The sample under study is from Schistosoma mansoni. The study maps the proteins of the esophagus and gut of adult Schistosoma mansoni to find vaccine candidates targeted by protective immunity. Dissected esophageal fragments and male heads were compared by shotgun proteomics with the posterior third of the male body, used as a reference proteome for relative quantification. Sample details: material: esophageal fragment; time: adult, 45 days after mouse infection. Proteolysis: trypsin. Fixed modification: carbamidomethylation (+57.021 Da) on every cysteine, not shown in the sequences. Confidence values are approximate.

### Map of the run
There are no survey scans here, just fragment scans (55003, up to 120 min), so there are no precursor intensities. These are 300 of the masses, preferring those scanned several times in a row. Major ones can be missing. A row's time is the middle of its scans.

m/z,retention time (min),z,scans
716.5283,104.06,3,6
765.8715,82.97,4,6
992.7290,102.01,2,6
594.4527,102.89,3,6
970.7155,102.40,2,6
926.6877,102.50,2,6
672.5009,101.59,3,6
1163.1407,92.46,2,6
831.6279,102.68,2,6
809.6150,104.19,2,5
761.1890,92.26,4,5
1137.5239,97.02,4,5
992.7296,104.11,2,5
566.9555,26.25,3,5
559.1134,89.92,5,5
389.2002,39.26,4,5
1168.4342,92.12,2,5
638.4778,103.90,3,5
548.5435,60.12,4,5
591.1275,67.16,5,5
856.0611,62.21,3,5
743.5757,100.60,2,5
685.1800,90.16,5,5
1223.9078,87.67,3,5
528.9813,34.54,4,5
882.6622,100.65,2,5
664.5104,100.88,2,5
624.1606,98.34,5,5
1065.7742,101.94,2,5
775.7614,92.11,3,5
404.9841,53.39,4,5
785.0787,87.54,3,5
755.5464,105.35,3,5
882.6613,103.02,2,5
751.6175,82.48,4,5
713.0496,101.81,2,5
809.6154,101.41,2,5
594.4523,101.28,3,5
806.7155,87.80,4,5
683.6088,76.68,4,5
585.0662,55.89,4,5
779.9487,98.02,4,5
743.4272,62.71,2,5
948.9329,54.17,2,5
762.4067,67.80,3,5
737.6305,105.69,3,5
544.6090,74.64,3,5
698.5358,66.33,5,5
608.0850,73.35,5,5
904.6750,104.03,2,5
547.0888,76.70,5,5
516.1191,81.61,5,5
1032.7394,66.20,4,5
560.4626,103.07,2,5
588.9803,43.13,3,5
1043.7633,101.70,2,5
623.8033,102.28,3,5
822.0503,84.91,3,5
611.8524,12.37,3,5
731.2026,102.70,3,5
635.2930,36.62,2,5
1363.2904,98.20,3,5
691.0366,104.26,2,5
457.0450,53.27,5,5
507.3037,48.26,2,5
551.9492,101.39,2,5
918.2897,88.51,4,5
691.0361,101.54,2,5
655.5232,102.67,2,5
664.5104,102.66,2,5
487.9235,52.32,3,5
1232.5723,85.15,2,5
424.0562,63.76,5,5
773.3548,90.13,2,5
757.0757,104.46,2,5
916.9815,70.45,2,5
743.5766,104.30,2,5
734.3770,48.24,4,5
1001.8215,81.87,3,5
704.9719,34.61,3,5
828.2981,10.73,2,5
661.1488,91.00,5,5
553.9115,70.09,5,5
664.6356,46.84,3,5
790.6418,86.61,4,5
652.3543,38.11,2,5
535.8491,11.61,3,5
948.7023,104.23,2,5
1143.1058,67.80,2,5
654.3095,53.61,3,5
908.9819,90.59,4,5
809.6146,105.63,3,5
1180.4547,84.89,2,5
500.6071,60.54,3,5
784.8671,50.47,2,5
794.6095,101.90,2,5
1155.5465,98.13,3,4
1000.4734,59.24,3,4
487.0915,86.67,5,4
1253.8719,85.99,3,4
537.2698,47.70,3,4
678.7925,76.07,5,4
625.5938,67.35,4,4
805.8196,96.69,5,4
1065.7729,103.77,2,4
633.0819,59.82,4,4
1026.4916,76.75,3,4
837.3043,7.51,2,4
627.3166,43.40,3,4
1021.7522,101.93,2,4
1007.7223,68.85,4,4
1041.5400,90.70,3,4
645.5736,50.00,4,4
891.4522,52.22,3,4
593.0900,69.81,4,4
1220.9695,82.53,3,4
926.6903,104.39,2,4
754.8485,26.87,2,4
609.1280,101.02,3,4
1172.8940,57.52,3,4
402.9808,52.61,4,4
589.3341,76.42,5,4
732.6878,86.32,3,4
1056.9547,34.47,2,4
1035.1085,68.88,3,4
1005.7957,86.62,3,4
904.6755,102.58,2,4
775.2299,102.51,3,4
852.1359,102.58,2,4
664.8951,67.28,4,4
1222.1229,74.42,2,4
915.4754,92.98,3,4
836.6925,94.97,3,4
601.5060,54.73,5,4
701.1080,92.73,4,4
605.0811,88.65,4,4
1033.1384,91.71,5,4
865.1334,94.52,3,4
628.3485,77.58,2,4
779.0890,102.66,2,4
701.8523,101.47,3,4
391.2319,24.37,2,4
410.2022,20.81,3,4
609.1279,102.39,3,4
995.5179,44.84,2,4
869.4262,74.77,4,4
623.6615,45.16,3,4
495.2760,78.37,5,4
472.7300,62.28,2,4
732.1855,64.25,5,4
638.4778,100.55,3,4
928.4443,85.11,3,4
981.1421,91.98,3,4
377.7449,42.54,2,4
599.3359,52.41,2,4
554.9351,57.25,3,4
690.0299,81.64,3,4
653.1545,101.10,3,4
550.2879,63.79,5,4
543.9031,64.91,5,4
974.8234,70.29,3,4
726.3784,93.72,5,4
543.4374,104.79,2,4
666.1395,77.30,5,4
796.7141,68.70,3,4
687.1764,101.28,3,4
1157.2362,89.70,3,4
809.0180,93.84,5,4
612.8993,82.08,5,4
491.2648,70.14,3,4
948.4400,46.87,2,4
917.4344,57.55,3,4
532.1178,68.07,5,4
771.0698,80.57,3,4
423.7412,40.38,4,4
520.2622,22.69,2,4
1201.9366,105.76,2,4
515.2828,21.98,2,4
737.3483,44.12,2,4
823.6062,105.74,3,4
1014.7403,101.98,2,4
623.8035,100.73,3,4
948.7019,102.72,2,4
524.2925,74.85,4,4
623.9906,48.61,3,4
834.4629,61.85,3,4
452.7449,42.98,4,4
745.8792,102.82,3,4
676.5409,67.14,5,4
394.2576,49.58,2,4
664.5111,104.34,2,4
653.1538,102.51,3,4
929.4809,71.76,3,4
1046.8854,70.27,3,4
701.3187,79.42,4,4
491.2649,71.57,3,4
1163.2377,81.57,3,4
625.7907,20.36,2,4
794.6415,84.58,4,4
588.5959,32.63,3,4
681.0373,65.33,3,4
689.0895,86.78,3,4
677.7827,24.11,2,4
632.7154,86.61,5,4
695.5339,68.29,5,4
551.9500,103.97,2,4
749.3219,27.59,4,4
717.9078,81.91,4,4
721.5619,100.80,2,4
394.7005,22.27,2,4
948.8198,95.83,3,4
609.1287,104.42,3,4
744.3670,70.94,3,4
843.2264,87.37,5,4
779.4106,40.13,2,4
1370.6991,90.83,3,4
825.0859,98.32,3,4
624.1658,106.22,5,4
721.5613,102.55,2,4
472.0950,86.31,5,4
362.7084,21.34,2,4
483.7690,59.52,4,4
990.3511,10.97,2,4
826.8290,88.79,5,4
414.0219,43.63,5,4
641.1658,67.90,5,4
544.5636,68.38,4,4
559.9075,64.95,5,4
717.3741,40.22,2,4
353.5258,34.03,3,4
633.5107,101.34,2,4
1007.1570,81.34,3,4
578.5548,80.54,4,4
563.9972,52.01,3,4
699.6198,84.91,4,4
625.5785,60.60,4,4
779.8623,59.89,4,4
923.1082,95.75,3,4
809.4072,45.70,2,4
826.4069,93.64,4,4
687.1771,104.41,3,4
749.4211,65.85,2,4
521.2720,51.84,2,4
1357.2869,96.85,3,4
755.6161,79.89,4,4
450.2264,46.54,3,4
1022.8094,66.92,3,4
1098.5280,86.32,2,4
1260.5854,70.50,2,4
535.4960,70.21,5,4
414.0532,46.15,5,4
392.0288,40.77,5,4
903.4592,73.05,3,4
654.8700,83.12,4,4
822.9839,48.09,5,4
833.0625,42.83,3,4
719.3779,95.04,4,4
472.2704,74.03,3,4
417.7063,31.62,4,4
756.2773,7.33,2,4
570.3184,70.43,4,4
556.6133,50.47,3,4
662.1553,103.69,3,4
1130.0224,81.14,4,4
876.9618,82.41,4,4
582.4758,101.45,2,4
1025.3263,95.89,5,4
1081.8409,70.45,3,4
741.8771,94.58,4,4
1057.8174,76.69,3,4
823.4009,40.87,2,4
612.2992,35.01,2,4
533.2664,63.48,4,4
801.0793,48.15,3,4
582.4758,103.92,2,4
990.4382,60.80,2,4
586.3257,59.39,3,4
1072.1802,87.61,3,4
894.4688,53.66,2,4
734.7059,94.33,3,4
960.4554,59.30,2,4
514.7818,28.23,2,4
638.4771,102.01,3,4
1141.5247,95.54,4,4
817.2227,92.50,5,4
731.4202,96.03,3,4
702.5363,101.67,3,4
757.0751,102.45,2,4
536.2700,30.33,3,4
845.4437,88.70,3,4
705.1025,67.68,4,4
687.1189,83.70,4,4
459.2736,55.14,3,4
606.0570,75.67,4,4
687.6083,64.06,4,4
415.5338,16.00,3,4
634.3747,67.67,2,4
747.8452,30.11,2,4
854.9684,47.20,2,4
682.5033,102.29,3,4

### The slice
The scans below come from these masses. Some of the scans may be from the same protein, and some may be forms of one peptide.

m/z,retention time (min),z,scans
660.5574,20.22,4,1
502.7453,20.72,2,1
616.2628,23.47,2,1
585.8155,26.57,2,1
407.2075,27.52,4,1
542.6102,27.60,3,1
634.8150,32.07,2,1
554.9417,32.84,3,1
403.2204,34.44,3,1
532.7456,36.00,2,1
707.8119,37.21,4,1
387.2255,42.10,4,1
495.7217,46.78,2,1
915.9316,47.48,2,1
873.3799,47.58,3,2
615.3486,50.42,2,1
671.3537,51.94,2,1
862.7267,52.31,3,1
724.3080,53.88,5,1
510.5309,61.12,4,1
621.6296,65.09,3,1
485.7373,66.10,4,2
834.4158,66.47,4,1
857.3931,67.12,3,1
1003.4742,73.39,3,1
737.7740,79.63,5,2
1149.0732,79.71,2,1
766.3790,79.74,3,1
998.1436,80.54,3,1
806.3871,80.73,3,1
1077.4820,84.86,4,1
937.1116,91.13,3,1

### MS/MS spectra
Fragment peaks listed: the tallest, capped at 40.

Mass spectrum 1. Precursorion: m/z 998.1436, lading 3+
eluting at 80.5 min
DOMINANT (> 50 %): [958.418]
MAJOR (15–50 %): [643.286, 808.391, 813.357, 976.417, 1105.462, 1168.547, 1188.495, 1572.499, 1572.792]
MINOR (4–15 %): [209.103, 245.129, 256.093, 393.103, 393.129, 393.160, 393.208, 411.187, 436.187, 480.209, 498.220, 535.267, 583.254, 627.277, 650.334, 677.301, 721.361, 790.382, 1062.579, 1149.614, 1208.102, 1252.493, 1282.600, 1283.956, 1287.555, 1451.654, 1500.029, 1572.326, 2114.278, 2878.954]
Assignment: AHVNDLASPGSCLQLFNPIPFMFCEK (fairly confident)
From: Putative collagen alpha-1(V) chain (G4V8A8)
Fragment matches:
436.187,y_3
583.254,y_4
958.418,y_7
1168.547,y_9
1282.600,y_10
209.103,b_2
650.334,b_6
721.361,b_7
808.391,b_8
790.382,b_8-H2O
643.286,int. PGSCLQ

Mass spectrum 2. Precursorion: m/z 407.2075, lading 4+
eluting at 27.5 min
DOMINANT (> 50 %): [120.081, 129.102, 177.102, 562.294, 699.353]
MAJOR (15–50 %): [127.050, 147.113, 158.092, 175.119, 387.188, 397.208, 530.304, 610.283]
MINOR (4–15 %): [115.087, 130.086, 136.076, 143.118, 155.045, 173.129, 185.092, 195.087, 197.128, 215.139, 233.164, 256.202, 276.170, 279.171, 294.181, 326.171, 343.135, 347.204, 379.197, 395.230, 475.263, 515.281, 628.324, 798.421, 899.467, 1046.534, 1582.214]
Assignment: GNTGHLFTVHSQTAR (confident)
From: Putative collagen alpha-1(V) chain (G4V8A8)
Fragment matches:
175.119,y_1
347.204,y_3
475.263,y_4
562.294,y_5
699.353,y_6
798.421,y_7
899.467,y_8
1046.534,y_9
158.092,y_1-NH3
155.045,b_2-NH3
195.087,int. GH
120.081,Imm-F

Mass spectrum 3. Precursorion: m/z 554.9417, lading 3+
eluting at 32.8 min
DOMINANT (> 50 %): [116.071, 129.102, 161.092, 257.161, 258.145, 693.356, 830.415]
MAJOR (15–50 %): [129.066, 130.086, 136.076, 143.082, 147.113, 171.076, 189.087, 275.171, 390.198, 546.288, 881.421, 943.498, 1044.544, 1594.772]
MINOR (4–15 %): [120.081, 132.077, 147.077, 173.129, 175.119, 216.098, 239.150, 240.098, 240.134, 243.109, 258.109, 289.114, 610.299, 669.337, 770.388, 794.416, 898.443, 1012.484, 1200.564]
Assignment: TSSTNQTLHFGVDQK (confident)
From: Ubiquitin-like-conjugating enzyme ATG3 (G4VTM4)
Fragment matches:
147.113,y_1
275.171,y_2
390.198,y_3
546.288,y_5
693.356,y_6
830.415,y_7
943.498,y_8
1044.544,y_9
189.087,b_2
129.102,y_1-H2O
130.086,y_1-NH3
257.161,y_2-H2O
258.145,y_2-NH3
171.076,b_2-H2O
258.109,b_3-H2O
161.092,a_2
216.098,int. TN
243.109,int. NQ
120.081,Imm-F

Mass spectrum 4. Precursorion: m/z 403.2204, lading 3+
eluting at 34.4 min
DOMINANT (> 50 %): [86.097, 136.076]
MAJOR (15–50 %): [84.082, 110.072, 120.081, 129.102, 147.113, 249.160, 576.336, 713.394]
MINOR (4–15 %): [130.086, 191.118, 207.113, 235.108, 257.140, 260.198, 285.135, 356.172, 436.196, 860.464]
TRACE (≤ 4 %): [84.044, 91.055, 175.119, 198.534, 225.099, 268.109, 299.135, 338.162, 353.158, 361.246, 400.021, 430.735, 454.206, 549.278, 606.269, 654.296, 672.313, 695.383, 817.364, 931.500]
Assignment: LYAFHSQTLK (confident)
From: Putative collagen alpha-1(V) chain (G4V8A8)
Fragment matches:
147.113,y_1
260.198,y_2
361.246,y_3
576.336,y_5
713.394,y_6
860.464,y_7
430.735,y_7²⁺
931.500,y_8
129.102,y_1-H2O
130.086,y_1-NH3
695.383,y_6-H2O
249.160,a_2
207.113,int. YA-CO
225.099,int. HS
235.108,int. YA
257.140,int. FH-CO
285.135,int. FH
353.158,int. HSQ
356.172,int. AFH
454.206,int. HSQT
84.044,Imm-Q-NH3
84.082,Imm-K-NH3
86.097,Imm-L/I
110.072,Imm-H
120.081,Imm-F
136.076,Imm-Y

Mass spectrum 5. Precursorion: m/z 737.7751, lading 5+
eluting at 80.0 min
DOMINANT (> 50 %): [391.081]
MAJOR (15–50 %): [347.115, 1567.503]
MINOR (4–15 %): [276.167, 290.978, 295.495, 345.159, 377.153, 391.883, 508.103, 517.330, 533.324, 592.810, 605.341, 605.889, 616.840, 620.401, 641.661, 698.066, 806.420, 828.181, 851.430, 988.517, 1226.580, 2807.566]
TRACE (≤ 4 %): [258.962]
Assignment: no confident match

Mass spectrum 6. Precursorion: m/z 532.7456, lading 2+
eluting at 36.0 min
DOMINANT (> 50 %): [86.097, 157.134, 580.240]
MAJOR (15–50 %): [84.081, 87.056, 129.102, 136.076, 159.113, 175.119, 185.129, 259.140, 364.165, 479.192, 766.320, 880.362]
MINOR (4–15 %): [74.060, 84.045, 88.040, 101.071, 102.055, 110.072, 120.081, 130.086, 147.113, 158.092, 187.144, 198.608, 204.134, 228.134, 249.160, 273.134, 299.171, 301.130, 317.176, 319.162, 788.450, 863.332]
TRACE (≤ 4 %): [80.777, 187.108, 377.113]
Assignment: ALNWTDCGK (confident)
From: Glycine--tRNA ligase (A0A3Q0KEV1)
Fragment matches:
147.113,y_1
204.134,y_2
364.165,y_3
479.192,y_4
580.240,y_5
766.320,y_6
880.362,y_7
185.129,b_2
299.171,b_3
129.102,y_1-H2O
130.086,y_1-NH3
187.108,y_2-NH3
863.332,y_7-NH3
157.134,a_2
228.134,int. LN
273.134,int. NW-CO
301.130,int. NW
377.113,int. TDC
74.060,Imm-T
84.081,Imm-K-NH3
86.097,Imm-L/I
87.056,Imm-N
88.040,Imm-D

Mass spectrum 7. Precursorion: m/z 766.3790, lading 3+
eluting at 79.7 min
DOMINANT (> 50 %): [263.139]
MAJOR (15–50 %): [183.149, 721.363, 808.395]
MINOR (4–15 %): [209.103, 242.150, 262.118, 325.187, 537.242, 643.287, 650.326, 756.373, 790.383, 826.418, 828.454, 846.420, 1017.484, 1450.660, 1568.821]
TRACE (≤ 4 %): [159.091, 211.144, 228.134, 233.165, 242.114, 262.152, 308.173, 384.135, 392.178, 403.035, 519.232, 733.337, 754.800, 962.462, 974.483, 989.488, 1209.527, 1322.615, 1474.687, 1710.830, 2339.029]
Against scan 1, this peptide measures about 695.29 Da lighter. The peaks in common include that scan's b_2, b_6, b_7 and b_8.
Assignment: AHVNDLASPGSCLQLFNPIPF (fairly confident)
From: Putative collagen alpha-1(V) chain (G4V8A8)
Fragment matches:
263.139,y_2
209.103,b_2
308.173,b_3
537.242,b_5
650.326,b_6
721.363,b_7
808.395,b_8
962.462,b_10
1209.527,b_12
1322.615,b_13
1710.830,b_16
519.232,b_5-H2O
790.383,b_8-H2O
183.149,int. PI-CO
211.144,int. PI
242.114,int. SPG
242.150,int. LQ
262.118,int. FN
325.187,int. NPI
643.287,int. PGSCLQ

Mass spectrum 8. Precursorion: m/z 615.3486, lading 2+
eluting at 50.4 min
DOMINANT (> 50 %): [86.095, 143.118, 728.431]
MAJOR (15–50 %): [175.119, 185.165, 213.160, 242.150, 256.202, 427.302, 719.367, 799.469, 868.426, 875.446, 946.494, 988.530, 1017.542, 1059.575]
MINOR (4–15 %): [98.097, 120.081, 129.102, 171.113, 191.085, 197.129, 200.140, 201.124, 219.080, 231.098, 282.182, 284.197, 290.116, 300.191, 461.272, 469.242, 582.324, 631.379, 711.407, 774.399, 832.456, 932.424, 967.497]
Assignment: VLSMAPGLSNLK (confident)
From: Putative adenylsulfate kinase (G4VMD4)
Fragment matches:
461.272,y_4
631.379,y_6
728.431,y_7
799.469,y_8
1017.542,y_10
213.160,b_2
300.191,b_3
129.102,y_1-H2O
711.407,y_7-NH3
282.182,b_3-H2O
185.165,a_2
143.118,int. GL-CO
171.113,int. GL
191.085,int. SM-CO
201.124,int. LS
219.080,int. SM
290.116,int. SMA
469.242,int. PGLSN
582.324,int. PGLSNL
86.095,Imm-L/I

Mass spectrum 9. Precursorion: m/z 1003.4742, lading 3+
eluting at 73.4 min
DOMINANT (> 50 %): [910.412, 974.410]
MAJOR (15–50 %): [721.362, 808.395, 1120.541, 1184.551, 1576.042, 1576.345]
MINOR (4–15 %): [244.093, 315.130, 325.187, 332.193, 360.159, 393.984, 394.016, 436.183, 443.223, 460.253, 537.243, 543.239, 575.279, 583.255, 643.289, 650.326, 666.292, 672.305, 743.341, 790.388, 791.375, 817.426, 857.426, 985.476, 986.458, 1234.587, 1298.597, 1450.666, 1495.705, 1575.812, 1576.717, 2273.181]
Compared with scan 1, the neutral mass is about 15.99 Da heavier. The peaks in common include that scan's b_6, b_7, b_8, y_3 and y_4. Moved by the same mass: that scan's y_7 to 974.410, y_9 to 1184.551, y_10 to 1298.597.
Assignment: AHVNDLASPGSCLQLFNPIPFM(+15.99)FCEK (fairly confident)
From: Putative collagen alpha-1(V) chain (G4V8A8)
Fragment matches:
436.183,y_3
583.255,y_4
974.410,y_7
1184.551,y_9
1298.597,y_10
537.243,b_5
650.326,b_6
721.362,b_7
808.395,b_8
1450.666,b_14
666.292,y_5-CH4SO
910.412,y_7-CH4SO
1234.587,y_10-CH4SO
790.388,b_8-H2O
791.375,b_8-NH3
325.187,int. NPI
643.289,int. PGSCLQ

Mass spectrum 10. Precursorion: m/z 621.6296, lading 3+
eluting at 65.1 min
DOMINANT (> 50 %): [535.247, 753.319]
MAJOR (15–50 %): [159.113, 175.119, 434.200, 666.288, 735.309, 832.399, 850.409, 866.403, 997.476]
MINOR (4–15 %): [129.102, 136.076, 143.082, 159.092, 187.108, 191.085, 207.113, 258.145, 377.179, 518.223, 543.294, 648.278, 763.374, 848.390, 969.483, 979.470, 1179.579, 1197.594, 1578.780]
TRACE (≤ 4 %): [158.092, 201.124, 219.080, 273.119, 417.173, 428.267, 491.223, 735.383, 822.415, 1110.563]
Assignment: KLWDGYSFLSMTGSDR (confident)
From: Putative collagen alpha-1(V) chain (G4V8A8)
Fragment matches:
175.119,y_1
377.179,y_3
434.200,y_4
535.247,y_5
666.288,y_6
753.319,y_7
866.403,y_8
428.267,b_3
543.294,b_4
763.374,b_6
850.409,b_7
997.476,b_8
1110.563,b_9
1197.594,b_10
158.092,y_1-NH3
273.119,y_2-NH3
417.173,y_4-NH3
518.223,y_5-NH3
648.278,y_6-H2O
735.309,y_7-H2O
848.390,y_8-H2O
832.399,b_7-H2O
979.470,b_8-H2O
1179.579,b_10-H2O
735.383,a_6
822.415,a_7
969.483,a_8
191.085,int. SM-CO
201.124,int. LS
219.080,int. SM
136.076,Imm-Y
159.092,Imm-W

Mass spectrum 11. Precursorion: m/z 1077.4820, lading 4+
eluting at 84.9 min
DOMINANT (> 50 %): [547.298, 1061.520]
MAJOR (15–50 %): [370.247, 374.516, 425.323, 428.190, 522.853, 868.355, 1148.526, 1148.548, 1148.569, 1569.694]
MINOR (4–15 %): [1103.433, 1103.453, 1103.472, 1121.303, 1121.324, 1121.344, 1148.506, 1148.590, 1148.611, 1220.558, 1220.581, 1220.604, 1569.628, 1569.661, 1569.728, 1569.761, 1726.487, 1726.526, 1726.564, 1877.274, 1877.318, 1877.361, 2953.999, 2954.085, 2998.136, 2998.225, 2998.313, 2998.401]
Assignment: CPDGWSTLWPGSSFFMNTGYGAQGGGQQLASPGSCLPQFR (tentative)
From: Putative collagen alpha-1(V) chain (G4V8A8), if the peptide is right
Fragment matches:
547.298,y_4
1061.520,y_9
1148.548,y_10
1103.453,b_9
428.190,int. WPGS

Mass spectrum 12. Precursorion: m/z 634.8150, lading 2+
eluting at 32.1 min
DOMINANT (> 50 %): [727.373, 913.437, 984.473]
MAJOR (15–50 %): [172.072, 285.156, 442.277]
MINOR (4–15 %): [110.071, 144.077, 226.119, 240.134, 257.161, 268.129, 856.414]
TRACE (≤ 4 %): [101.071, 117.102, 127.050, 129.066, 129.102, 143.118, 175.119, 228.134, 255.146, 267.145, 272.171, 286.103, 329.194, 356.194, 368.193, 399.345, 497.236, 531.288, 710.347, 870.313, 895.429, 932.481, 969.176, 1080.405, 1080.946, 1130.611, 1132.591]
Assignment: NGIAGEP(+15.99)GDLGPR (leaning)
From: Putative collagen alpha-1(V) chain (G4V8A8), if the peptide is right
Fragment matches:
175.119,y_1
272.171,y_2
329.194,y_3
442.277,y_4
727.373,y_7
856.414,y_8
913.437,y_9
984.473,y_10
172.072,b_2
285.156,b_3
356.194,b_4
255.146,y_2-NH3
710.347,y_7-NH3
895.429,y_9-H2O
267.145,b_3-H2O
268.129,b_3-NH3
144.077,a_2
257.161,a_3
101.071,int. AG-CO
129.066,int. AG
286.103,int. P(+15.99)GD

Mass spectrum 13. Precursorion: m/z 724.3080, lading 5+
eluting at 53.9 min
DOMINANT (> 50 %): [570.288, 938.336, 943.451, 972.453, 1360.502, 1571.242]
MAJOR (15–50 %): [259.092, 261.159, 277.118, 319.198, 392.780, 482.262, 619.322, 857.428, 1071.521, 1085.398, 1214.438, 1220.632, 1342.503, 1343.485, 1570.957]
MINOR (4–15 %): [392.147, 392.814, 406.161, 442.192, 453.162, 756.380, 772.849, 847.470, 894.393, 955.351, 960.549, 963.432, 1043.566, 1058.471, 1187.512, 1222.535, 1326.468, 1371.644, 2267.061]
Assignment: QMADHNEEFEEVLEEEDGDGGWVDTHHYATK (fairly confident)
From: Ubiquitin-like-conjugating enzyme ATG3 (G4VTM4)
Fragment matches:
319.198,y_3
482.262,y_4
619.322,y_5
756.380,y_6
857.428,y_7
972.453,y_8
1071.521,y_9
1371.644,y_12
894.393,y_16²⁺
955.351,b_8
1360.502,b_11
938.336,b_8-NH3
1085.398,b_9-NH3
1214.438,b_10-NH3
1342.503,b_11-H2O
1343.485,b_11-NH3
259.092,int. EE
277.118,int. EF
406.161,int. EEF

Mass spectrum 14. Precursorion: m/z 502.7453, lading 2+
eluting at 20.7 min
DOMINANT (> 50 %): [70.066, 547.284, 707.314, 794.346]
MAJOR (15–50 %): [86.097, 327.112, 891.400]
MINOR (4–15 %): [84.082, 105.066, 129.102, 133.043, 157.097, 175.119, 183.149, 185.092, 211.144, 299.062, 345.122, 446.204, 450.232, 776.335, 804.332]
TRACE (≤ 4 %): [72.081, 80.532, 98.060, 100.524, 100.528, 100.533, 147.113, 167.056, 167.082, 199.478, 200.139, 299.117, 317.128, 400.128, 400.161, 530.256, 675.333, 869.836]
Assignment: IPSCPSSTR (confident)
From: Putative collagen alpha-1(V) chain (G4V8A8)
Fragment matches:
175.119,y_1
450.232,y_4
547.284,y_5
707.314,y_6
794.346,y_7
891.400,y_8
446.204,y_8²⁺
211.144,b_2
530.256,y_5-NH3
776.335,y_7-H2O
183.149,a_2
157.097,int. PS-CO
167.082,int. PS-H2O
185.092,int. PS
327.112,int. PSC-H2O
345.122,int. PSC
70.066,Imm-P
86.097,Imm-L/I
133.043,Imm-C(cam)

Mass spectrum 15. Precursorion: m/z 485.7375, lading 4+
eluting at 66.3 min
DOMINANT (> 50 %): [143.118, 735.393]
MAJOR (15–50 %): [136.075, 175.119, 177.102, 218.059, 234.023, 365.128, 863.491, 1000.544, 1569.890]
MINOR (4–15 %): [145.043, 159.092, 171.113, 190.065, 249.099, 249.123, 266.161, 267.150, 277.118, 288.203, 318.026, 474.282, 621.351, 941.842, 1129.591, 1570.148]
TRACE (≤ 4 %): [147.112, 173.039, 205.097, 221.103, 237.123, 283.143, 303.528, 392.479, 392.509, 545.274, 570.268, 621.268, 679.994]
Assignment: GLCGFFEEHKNFWLR (confident)
From: Putative collagen alpha-1(V) chain (G4V8A8)
Fragment matches:
175.119,y_1
288.203,y_2
474.282,y_3
621.351,y_4
735.393,y_5
863.491,y_6
1000.544,y_7
1129.591,y_8
171.113,b_2
143.118,a_2
177.102,int. GF-CO
190.065,int. CG-CO
205.097,int. GF
218.059,int. CG
249.123,int. FE-CO
266.161,int. HK
277.118,int. FE
365.128,int. CGF
159.092,Imm-W

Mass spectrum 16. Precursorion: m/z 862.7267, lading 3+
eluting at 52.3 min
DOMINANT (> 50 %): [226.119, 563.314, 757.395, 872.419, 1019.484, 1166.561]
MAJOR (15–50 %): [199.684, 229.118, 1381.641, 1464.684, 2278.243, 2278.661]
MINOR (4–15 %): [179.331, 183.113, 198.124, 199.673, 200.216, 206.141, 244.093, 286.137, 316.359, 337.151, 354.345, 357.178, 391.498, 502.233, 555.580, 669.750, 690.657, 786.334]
Assignment: LDQPQFEAEM(+15.99)SQFFDGHSTTVR (fairly confident)
From: Glycine--tRNA ligase (A0A3Q0KEV1)
Fragment matches:
563.314,y_5
757.395,y_7
872.419,y_8
1019.484,y_9
1166.561,y_10
1381.641,y_12
229.118,b_2
357.178,b_3
1464.684,y_13-CH4SO
198.124,int. QP-CO
226.119,int. QP
244.093,int. DQ
502.233,int. PQFE

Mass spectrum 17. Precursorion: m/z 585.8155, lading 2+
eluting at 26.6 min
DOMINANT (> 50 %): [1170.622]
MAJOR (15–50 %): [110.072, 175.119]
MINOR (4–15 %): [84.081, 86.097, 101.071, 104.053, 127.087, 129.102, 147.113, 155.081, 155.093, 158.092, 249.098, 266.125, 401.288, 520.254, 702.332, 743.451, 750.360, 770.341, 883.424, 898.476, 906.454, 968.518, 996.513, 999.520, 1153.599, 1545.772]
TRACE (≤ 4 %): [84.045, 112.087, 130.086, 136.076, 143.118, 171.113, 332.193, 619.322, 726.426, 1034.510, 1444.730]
Assignment: GPTGDRGELLR (confident)
From: Putative collagen alpha-1(V) chain (G4V8A8)
Fragment matches:
175.119,y_1
401.288,y_3
743.451,y_6
155.081,b_2
770.341,b_8
883.424,b_9
996.513,b_10
158.092,y_1-NH3
726.426,y_6-NH3
898.476,y_8-NH3
999.520,y_9-NH3
127.087,a_2
968.518,a_10
1170.622,parent
84.045,Imm-E-H2O
86.097,Imm-L/I
112.087,Imm-R-NH3

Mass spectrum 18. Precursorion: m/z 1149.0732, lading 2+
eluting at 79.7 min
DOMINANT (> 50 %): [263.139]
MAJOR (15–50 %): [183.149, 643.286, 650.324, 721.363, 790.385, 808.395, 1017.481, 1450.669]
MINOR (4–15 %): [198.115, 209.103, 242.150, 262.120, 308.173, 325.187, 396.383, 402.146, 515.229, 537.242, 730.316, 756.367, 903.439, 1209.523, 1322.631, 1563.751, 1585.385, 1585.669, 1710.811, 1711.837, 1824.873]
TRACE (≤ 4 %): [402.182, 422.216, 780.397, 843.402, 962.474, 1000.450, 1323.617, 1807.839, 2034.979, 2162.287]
The same neutral mass as scan 7, in a different charge state and at about the same time. The peaks in common include scan 7's b_6, b_7, b_8, b_10, b_12, b_13, b_16 and y_2.
Assignment: AHVNDLASPGSCLQLFNPIPF (confident)
From: Putative collagen alpha-1(V) chain (G4V8A8)
Fragment matches:
263.139,y_2
209.103,b_2
308.173,b_3
422.216,b_4
537.242,b_5
650.324,b_6
721.363,b_7
808.395,b_8
962.474,b_10
1209.523,b_12
1322.631,b_13
1450.669,b_14
1563.751,b_15
1710.811,b_16
1824.873,b_17
2034.979,b_19
790.385,b_8-H2O
1807.839,b_17-NH3
780.397,a_8
242.150,int. LQ
262.120,int. FN
325.187,int. NPI
402.146,int. PGSC
402.182,int. CLQ
515.229,int. PGSCL
643.286,int. PGSCLQ

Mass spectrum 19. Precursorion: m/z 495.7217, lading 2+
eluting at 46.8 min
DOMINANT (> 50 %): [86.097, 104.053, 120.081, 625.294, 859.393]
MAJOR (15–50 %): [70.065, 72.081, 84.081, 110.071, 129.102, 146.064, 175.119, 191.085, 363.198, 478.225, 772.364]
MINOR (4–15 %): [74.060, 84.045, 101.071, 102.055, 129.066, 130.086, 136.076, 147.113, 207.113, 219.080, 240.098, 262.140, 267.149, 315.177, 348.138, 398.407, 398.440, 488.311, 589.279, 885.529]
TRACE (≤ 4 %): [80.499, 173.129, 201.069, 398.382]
Assignment: MSFFDSTR (confident)
From: Putative adenylsulfate kinase (G4VMD4)
Fragment matches:
175.119,y_1
363.198,y_3
478.225,y_4
625.294,y_5
772.364,y_6
859.393,y_7
219.080,b_2
201.069,b_2-H2O
348.138,b_3-H2O
191.085,a_2
74.060,Imm-T
104.053,Imm-M
120.081,Imm-F

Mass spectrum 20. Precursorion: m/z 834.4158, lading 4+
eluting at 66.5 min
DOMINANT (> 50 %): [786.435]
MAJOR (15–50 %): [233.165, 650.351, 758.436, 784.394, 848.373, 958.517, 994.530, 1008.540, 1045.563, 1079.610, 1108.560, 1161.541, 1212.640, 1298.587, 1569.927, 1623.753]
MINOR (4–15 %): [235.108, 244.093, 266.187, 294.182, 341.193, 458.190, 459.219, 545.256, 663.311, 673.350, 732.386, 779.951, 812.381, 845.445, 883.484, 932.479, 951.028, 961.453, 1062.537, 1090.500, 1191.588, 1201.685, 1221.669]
Assignment: KISDTQLPPVLQDFEPDLHAELSQNDQEK (fairly confident)
From: Glycine--tRNA ligase (A0A3Q0KEV1)
Fragment matches:
848.373,y_7
961.453,y_8
1090.500,y_9
1161.541,y_10
1298.587,y_11
1623.753,y_14
812.381,y_14²⁺
673.350,b_6
786.435,b_7
883.484,b_8
1079.610,b_10
758.436,a_7
244.093,int. QD
294.182,int. PPV
650.351,int. PPVLQD
663.311,int. PDLHAE

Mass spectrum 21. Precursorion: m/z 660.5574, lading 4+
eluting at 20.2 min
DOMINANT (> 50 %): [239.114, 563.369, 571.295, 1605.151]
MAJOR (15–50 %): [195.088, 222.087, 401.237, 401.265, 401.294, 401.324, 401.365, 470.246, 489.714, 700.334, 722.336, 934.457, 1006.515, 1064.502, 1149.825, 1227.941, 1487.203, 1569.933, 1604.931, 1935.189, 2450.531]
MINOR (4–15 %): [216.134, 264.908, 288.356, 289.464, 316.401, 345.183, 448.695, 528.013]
Assignment: THQYTTPVHGEQTDESKETHASR (tentative)
From: Glycine--tRNA ligase (A0A3Q0KEV1), if the peptide is right
Fragment matches:
470.246,y_4
571.295,y_5
700.334,y_6
239.114,b_2

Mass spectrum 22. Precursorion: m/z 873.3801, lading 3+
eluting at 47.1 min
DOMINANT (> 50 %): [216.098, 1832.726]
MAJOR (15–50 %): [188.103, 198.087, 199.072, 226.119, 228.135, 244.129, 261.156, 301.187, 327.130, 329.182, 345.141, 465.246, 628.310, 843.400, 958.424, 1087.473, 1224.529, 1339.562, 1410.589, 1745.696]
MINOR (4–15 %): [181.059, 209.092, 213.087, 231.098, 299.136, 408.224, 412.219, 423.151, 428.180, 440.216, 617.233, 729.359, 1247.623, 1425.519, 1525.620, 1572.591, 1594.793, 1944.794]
Assignment: NTETGGIISGYDADHEDNTYGFNK (confident)
From: Glycine--tRNA ligase (A0A3Q0KEV1)
Fragment matches:
261.156,y_2
408.224,y_3
465.246,y_4
628.310,y_5
729.359,y_6
843.400,y_7
958.424,y_8
1087.473,y_9
1224.529,y_10
1339.562,y_11
1410.589,y_12
1525.620,y_13
1745.696,y_15
1832.726,y_16
216.098,b_2
345.141,b_3
244.129,y_2-NH3
198.087,b_2-H2O
199.072,b_2-NH3
327.130,b_3-H2O
428.180,b_4-H2O
188.103,a_2
213.087,int. TE-H2O
228.135,int. GGI
231.098,int. TE
329.182,int. TGGI
423.151,int. SGYD

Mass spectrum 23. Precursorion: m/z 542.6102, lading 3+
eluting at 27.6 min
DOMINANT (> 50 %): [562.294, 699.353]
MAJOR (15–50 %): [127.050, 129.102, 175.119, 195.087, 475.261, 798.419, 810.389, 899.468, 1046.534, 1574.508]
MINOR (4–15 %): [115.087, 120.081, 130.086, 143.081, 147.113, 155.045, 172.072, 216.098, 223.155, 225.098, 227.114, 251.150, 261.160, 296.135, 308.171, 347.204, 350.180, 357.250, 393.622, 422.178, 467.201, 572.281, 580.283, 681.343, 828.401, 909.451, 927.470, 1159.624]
Same neutral mass as scan 2, in a different charge state and at about the same time. Recurring here: scan 2's y_1, y_3, y_4, y_5, y_6, y_7, y_8 and y_9.
Assignment: GNTGHLFTVHSQTAR (confident)
From: Putative collagen alpha-1(V) chain (G4V8A8)
Fragment matches:
175.119,y_1
347.204,y_3
475.261,y_4
562.294,y_5
699.353,y_6
350.180,y_6²⁺
798.419,y_7
899.468,y_8
1046.534,y_9
1159.624,y_10
172.072,b_2
467.201,b_5
580.283,b_6
828.401,b_8
927.470,b_9
681.343,y_6-H2O
155.045,b_2-NH3
225.098,b_5-H2O²⁺
810.389,b_8-H2O
909.451,b_9-H2O
195.087,int. GH
216.098,int. NT
223.155,int. HL-CO
251.150,int. HL
261.160,int. LF
296.135,int. TGH
308.171,int. GHL
120.081,Imm-F

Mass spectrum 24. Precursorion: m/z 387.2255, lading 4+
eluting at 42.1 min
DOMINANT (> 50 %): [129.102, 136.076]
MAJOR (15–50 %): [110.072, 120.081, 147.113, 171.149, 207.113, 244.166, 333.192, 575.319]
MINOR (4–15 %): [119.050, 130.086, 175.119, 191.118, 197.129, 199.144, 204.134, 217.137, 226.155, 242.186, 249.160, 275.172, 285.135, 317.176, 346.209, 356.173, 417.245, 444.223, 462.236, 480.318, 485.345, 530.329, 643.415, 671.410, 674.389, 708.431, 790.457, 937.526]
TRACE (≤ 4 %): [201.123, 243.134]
Assignment: LYAFHSQTLKIPK (fairly confident)
From: Putative collagen alpha-1(V) chain (G4V8A8)
Fragment matches:
147.113,y_1
244.166,y_2
485.345,y_4
129.102,y_1-H2O
130.086,y_1-NH3
226.155,y_2-H2O
249.160,a_2
356.173,int. AFH
110.072,Imm-H
120.081,Imm-F
136.076,Imm-Y

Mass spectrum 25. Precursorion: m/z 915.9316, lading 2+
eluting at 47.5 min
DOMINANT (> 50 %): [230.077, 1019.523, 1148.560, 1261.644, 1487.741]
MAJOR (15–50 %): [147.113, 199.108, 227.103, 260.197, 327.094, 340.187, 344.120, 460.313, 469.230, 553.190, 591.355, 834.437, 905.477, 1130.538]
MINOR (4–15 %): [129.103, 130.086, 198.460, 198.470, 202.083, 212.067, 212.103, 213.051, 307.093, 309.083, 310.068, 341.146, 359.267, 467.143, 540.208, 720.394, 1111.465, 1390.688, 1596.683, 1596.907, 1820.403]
Assignment: NDNPEIENANEMTVLK (confident)
From: Ubiquitin-like-conjugating enzyme ATG3 (G4VTM4)
Fragment matches:
147.113,y_1
260.197,y_2
359.267,y_3
460.313,y_4
591.355,y_5
720.394,y_6
834.437,y_7
905.477,y_8
1019.523,y_9
1148.560,y_10
1261.644,y_11
1390.688,y_12
1487.741,y_13
230.077,b_2
344.120,b_3
1111.465,b_10
129.103,y_1-H2O
130.086,y_1-NH3
212.067,b_2-H2O
213.051,b_2-NH3
327.094,b_3-NH3
553.190,b_5-NH3
202.083,a_2
199.108,int. PE-CO
212.103,int. NP
227.103,int. PE
340.187,int. PEI
341.146,int. NPE
469.230,int. PEIE

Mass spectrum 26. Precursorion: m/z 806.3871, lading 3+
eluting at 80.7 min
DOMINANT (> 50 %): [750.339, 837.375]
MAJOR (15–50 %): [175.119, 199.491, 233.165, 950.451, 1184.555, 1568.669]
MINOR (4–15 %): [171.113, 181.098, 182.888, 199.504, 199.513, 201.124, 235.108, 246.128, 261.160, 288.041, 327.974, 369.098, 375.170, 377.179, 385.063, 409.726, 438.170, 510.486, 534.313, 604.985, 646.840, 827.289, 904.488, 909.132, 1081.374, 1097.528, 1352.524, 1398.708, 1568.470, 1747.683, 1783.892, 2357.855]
Assignment: LFADANNICLTSFISPFESDR (fairly confident)
From: Putative adenylsulfate kinase (G4VMD4)
Fragment matches:
175.119,y_1
377.179,y_3
750.339,y_6
837.375,y_7
950.451,y_8
1097.528,y_9
1184.555,y_10
261.160,b_2
233.165,a_2
201.124,int. IS
235.108,int. SF
375.170,int. CLT

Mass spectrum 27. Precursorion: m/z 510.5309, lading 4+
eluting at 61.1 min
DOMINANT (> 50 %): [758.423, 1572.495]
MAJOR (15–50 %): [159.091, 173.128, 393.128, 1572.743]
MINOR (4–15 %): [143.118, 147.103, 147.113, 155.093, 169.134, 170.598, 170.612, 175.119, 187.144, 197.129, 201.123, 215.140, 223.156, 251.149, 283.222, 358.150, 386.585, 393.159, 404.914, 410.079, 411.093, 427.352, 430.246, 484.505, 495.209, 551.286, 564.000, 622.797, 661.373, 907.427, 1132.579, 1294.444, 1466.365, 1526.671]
Assignment: HGYHNPVLLLHPLGGWTK (fairly confident)
From: Putative adenylsulfate kinase (G4VMD4)
Fragment matches:
147.113,y_1
661.373,y_6
758.423,y_7
358.150,b_3
495.209,b_4
159.091,Imm-W

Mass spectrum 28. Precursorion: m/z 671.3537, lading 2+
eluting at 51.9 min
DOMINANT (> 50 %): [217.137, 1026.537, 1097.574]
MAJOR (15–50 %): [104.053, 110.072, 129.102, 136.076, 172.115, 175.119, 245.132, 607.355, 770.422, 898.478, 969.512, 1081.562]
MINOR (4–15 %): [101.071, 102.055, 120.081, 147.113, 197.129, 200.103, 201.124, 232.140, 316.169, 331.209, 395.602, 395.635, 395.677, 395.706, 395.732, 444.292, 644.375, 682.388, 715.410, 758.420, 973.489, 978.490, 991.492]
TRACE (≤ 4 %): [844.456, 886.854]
Assignment: MLAGAQYYIVGR (confident)
From: Putative adenylsulfate kinase (G4VMD4)
Fragment matches:
175.119,y_1
232.140,y_2
331.209,y_3
444.292,y_4
607.355,y_5
770.422,y_6
898.478,y_7
969.512,y_8
1026.537,y_9
1097.574,y_10
245.132,b_2
316.169,b_3
217.137,a_2
200.103,int. AQ
101.071,Imm-Q
104.053,Imm-M
136.076,Imm-Y

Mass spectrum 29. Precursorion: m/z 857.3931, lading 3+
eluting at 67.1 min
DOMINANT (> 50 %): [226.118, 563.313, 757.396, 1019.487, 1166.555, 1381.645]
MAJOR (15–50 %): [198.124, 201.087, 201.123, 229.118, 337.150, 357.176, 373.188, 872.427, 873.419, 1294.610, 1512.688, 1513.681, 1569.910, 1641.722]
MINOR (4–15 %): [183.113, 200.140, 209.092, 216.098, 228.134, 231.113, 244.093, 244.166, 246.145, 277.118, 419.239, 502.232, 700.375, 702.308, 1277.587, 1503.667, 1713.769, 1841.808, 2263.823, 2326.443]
Against scan 16, the neutral mass is about 16.00 Da lighter. Shared peaks include that scan's b_2, b_3, y_5, y_7, y_8, y_9, y_10 and y_12.
Assignment: LDQPQFEAEMSQFFDGHSTTVR (confident)
From: Glycine--tRNA ligase (A0A3Q0KEV1)
Fragment matches:
563.313,y_5
700.375,y_6
757.396,y_7
872.427,y_8
1019.487,y_9
1166.555,y_10
1294.610,y_11
1381.645,y_12
1512.688,y_13
1641.722,y_14
1841.808,y_16
229.118,b_2
357.176,b_3
1277.587,y_11-NH3
201.123,a_2
198.124,int. QP-CO
201.087,int. EA
216.098,int. SQ
226.118,int. QP
244.093,int. DQ
277.118,int. FE
373.188,int. PQF
502.232,int. PQFE
702.308,int. PQFEAE
1513.681,y_13 isotope

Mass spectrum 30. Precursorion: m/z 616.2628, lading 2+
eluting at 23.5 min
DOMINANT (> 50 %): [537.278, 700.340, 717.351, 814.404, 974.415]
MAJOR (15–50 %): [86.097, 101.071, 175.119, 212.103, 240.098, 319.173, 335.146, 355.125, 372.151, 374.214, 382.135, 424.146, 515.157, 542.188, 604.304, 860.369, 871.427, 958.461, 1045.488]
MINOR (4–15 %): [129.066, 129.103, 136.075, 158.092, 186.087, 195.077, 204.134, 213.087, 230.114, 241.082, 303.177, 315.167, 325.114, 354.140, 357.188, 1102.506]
Assignment: QENCYYAQR (confident)
From: Putative collagen alpha-1(V) chain (G4V8A8)
Fragment matches:
175.119,y_1
303.177,y_2
374.214,y_3
537.278,y_4
700.340,y_5
860.369,y_6
974.415,y_7
372.151,b_3
158.092,y_1-NH3
357.188,y_3-NH3
240.098,b_2-H2O
241.082,b_2-NH3
354.140,b_3-H2O
355.125,b_3-NH3
515.157,b_4-NH3
101.071,a_1
230.114,a_2
136.075,Imm-Y

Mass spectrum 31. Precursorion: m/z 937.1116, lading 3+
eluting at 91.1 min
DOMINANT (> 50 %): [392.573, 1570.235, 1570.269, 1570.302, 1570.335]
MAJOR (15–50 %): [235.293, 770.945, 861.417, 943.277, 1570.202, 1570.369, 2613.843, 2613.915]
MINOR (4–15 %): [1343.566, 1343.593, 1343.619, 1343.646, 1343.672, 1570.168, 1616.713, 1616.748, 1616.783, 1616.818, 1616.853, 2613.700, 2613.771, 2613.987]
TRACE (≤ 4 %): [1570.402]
Assignment: unidentified

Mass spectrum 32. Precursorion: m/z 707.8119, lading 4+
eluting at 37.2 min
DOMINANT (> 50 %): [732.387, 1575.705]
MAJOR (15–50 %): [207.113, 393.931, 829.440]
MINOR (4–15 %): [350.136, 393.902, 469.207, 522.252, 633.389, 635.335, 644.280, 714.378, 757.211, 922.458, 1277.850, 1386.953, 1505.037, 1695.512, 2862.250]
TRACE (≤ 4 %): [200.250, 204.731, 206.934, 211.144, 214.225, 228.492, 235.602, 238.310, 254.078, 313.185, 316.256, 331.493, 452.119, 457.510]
Assignment: SFDSDKSHTEHDFSSEYPPLSSNSK (tentative)
From: Glycine--tRNA ligase (A0A3Q0KEV1), if the peptide is right
Fragment matches:
522.252,y_5
635.335,y_6
732.387,y_7
829.440,y_8
350.136,b_3
714.378,y_7-H2O
207.113,a_2
211.144,int. PL

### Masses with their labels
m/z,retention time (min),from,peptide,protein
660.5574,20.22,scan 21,THQYTTPVHGEQTDESKETHASR (uncertain),"Glycine--tRNA ligase (A0A3Q0KEV1), if the peptide is right"
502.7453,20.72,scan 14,IPSCPSSTR,Putative collagen alpha-1(V) chain (G4V8A8)
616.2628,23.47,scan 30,QENCYYAQR,Putative collagen alpha-1(V) chain (G4V8A8)
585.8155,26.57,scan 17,GPTGDRGELLR,Putative collagen alpha-1(V) chain (G4V8A8)
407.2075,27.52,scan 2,GNTGHLFTVHSQTAR,Putative collagen alpha-1(V) chain (G4V8A8)
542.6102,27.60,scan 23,GNTGHLFTVHSQTAR,Putative collagen alpha-1(V) chain (G4V8A8)
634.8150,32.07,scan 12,NGIAGEP(+15.99)GDLGPR (uncertain),"Putative collagen alpha-1(V) chain (G4V8A8), if the peptide is right"
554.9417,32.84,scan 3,TSSTNQTLHFGVDQK,Ubiquitin-like-conjugating enzyme ATG3 (G4VTM4)
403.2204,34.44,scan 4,LYAFHSQTLK,Putative collagen alpha-1(V) chain (G4V8A8)
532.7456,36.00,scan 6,ALNWTDCGK,Glycine--tRNA ligase (A0A3Q0KEV1)
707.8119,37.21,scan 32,SFDSDKSHTEHDFSSEYPPLSSNSK (uncertain),"Glycine--tRNA ligase (A0A3Q0KEV1), if the peptide is right"
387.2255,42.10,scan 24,LYAFHSQTLKIPK,Putative collagen alpha-1(V) chain (G4V8A8)
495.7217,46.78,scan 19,MSFFDSTR,Putative adenylsulfate kinase (G4VMD4)
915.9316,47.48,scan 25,NDNPEIENANEMTVLK,Ubiquitin-like-conjugating enzyme ATG3 (G4VTM4)
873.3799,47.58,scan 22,NTETGGIISGYDADHEDNTYGFNK,Glycine--tRNA ligase (A0A3Q0KEV1)
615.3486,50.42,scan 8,VLSMAPGLSNLK,Putative adenylsulfate kinase (G4VMD4)
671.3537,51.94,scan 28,MLAGAQYYIVGR,Putative adenylsulfate kinase (G4VMD4)
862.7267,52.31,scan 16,LDQPQFEAEM(+15.99)SQFFDGHSTTVR,Glycine--tRNA ligase (A0A3Q0KEV1)
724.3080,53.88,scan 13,QMADHNEEFEEVLEEEDGDGGWVDTHHYATK,Ubiquitin-like-conjugating enzyme ATG3 (G4VTM4)
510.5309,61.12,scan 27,HGYHNPVLLLHPLGGWTK,Putative adenylsulfate kinase (G4VMD4)
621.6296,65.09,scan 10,KLWDGYSFLSMTGSDR,Putative collagen alpha-1(V) chain (G4V8A8)
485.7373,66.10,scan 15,GLCGFFEEHKNFWLR,Putative collagen alpha-1(V) chain (G4V8A8)
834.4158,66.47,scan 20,KISDTQLPPVLQDFEPDLHAELSQNDQEK,Glycine--tRNA ligase (A0A3Q0KEV1)
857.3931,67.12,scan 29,LDQPQFEAEMSQFFDGHSTTVR,Glycine--tRNA ligase (A0A3Q0KEV1)
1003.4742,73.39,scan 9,AHVNDLASPGSCLQLFNPIPFM(+15.99)FCEK,Putative collagen alpha-1(V) chain (G4V8A8)
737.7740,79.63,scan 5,unlabelled,-
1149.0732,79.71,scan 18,AHVNDLASPGSCLQLFNPIPF,Putative collagen alpha-1(V) chain (G4V8A8)
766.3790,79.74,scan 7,AHVNDLASPGSCLQLFNPIPF,Putative collagen alpha-1(V) chain (G4V8A8)
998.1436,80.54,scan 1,AHVNDLASPGSCLQLFNPIPFMFCEK,Putative collagen alpha-1(V) chain (G4V8A8)
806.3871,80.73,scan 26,LFADANNICLTSFISPFESDR,Putative adenylsulfate kinase (G4VMD4)
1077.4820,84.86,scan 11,CPDGWSTLWPGSSFFMNTGYGAQGGGQQLASPGSCLPQFR (uncertain),"Putative collagen alpha-1(V) chain (G4V8A8), if the peptide is right"
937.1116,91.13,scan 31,unlabelled,-

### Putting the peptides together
- Scans 1, 2, 4, 7, 9, 10, 14, 15, 17, 18, 23, 24 and 30: 10 peptides of Putative collagen alpha-1(V) chain (G4V8A8). These scans cover residues 1273-1283, 1542-1616, 1656-1668 and 1719-1733 of its 1780 residues. Scans 11 and 12 may belong here too.
- Scans 3, 13 and 25: 3 peptides of Ubiquitin-like-conjugating enzyme ATG3 (G4VTM4). These scans cover residues 86-132 and 181-195 of its 327 residues.
- Scans 6, 16, 20, 22 and 29: 4 peptides of Glycine--tRNA ligase (A0A3Q0KEV1). These scans cover residues 743-751, 785-808, 946-967 and 1087-1115 of its 1278 residues. Scans 21 and 32 may belong here too.
- Scans 8, 19, 26, 27 and 28: 5 peptides of Putative adenylsulfate kinase (G4VMD4). These scans cover residues 94-114, 429-446, 498-509, 533-544 and 560-567 of its 613 residues.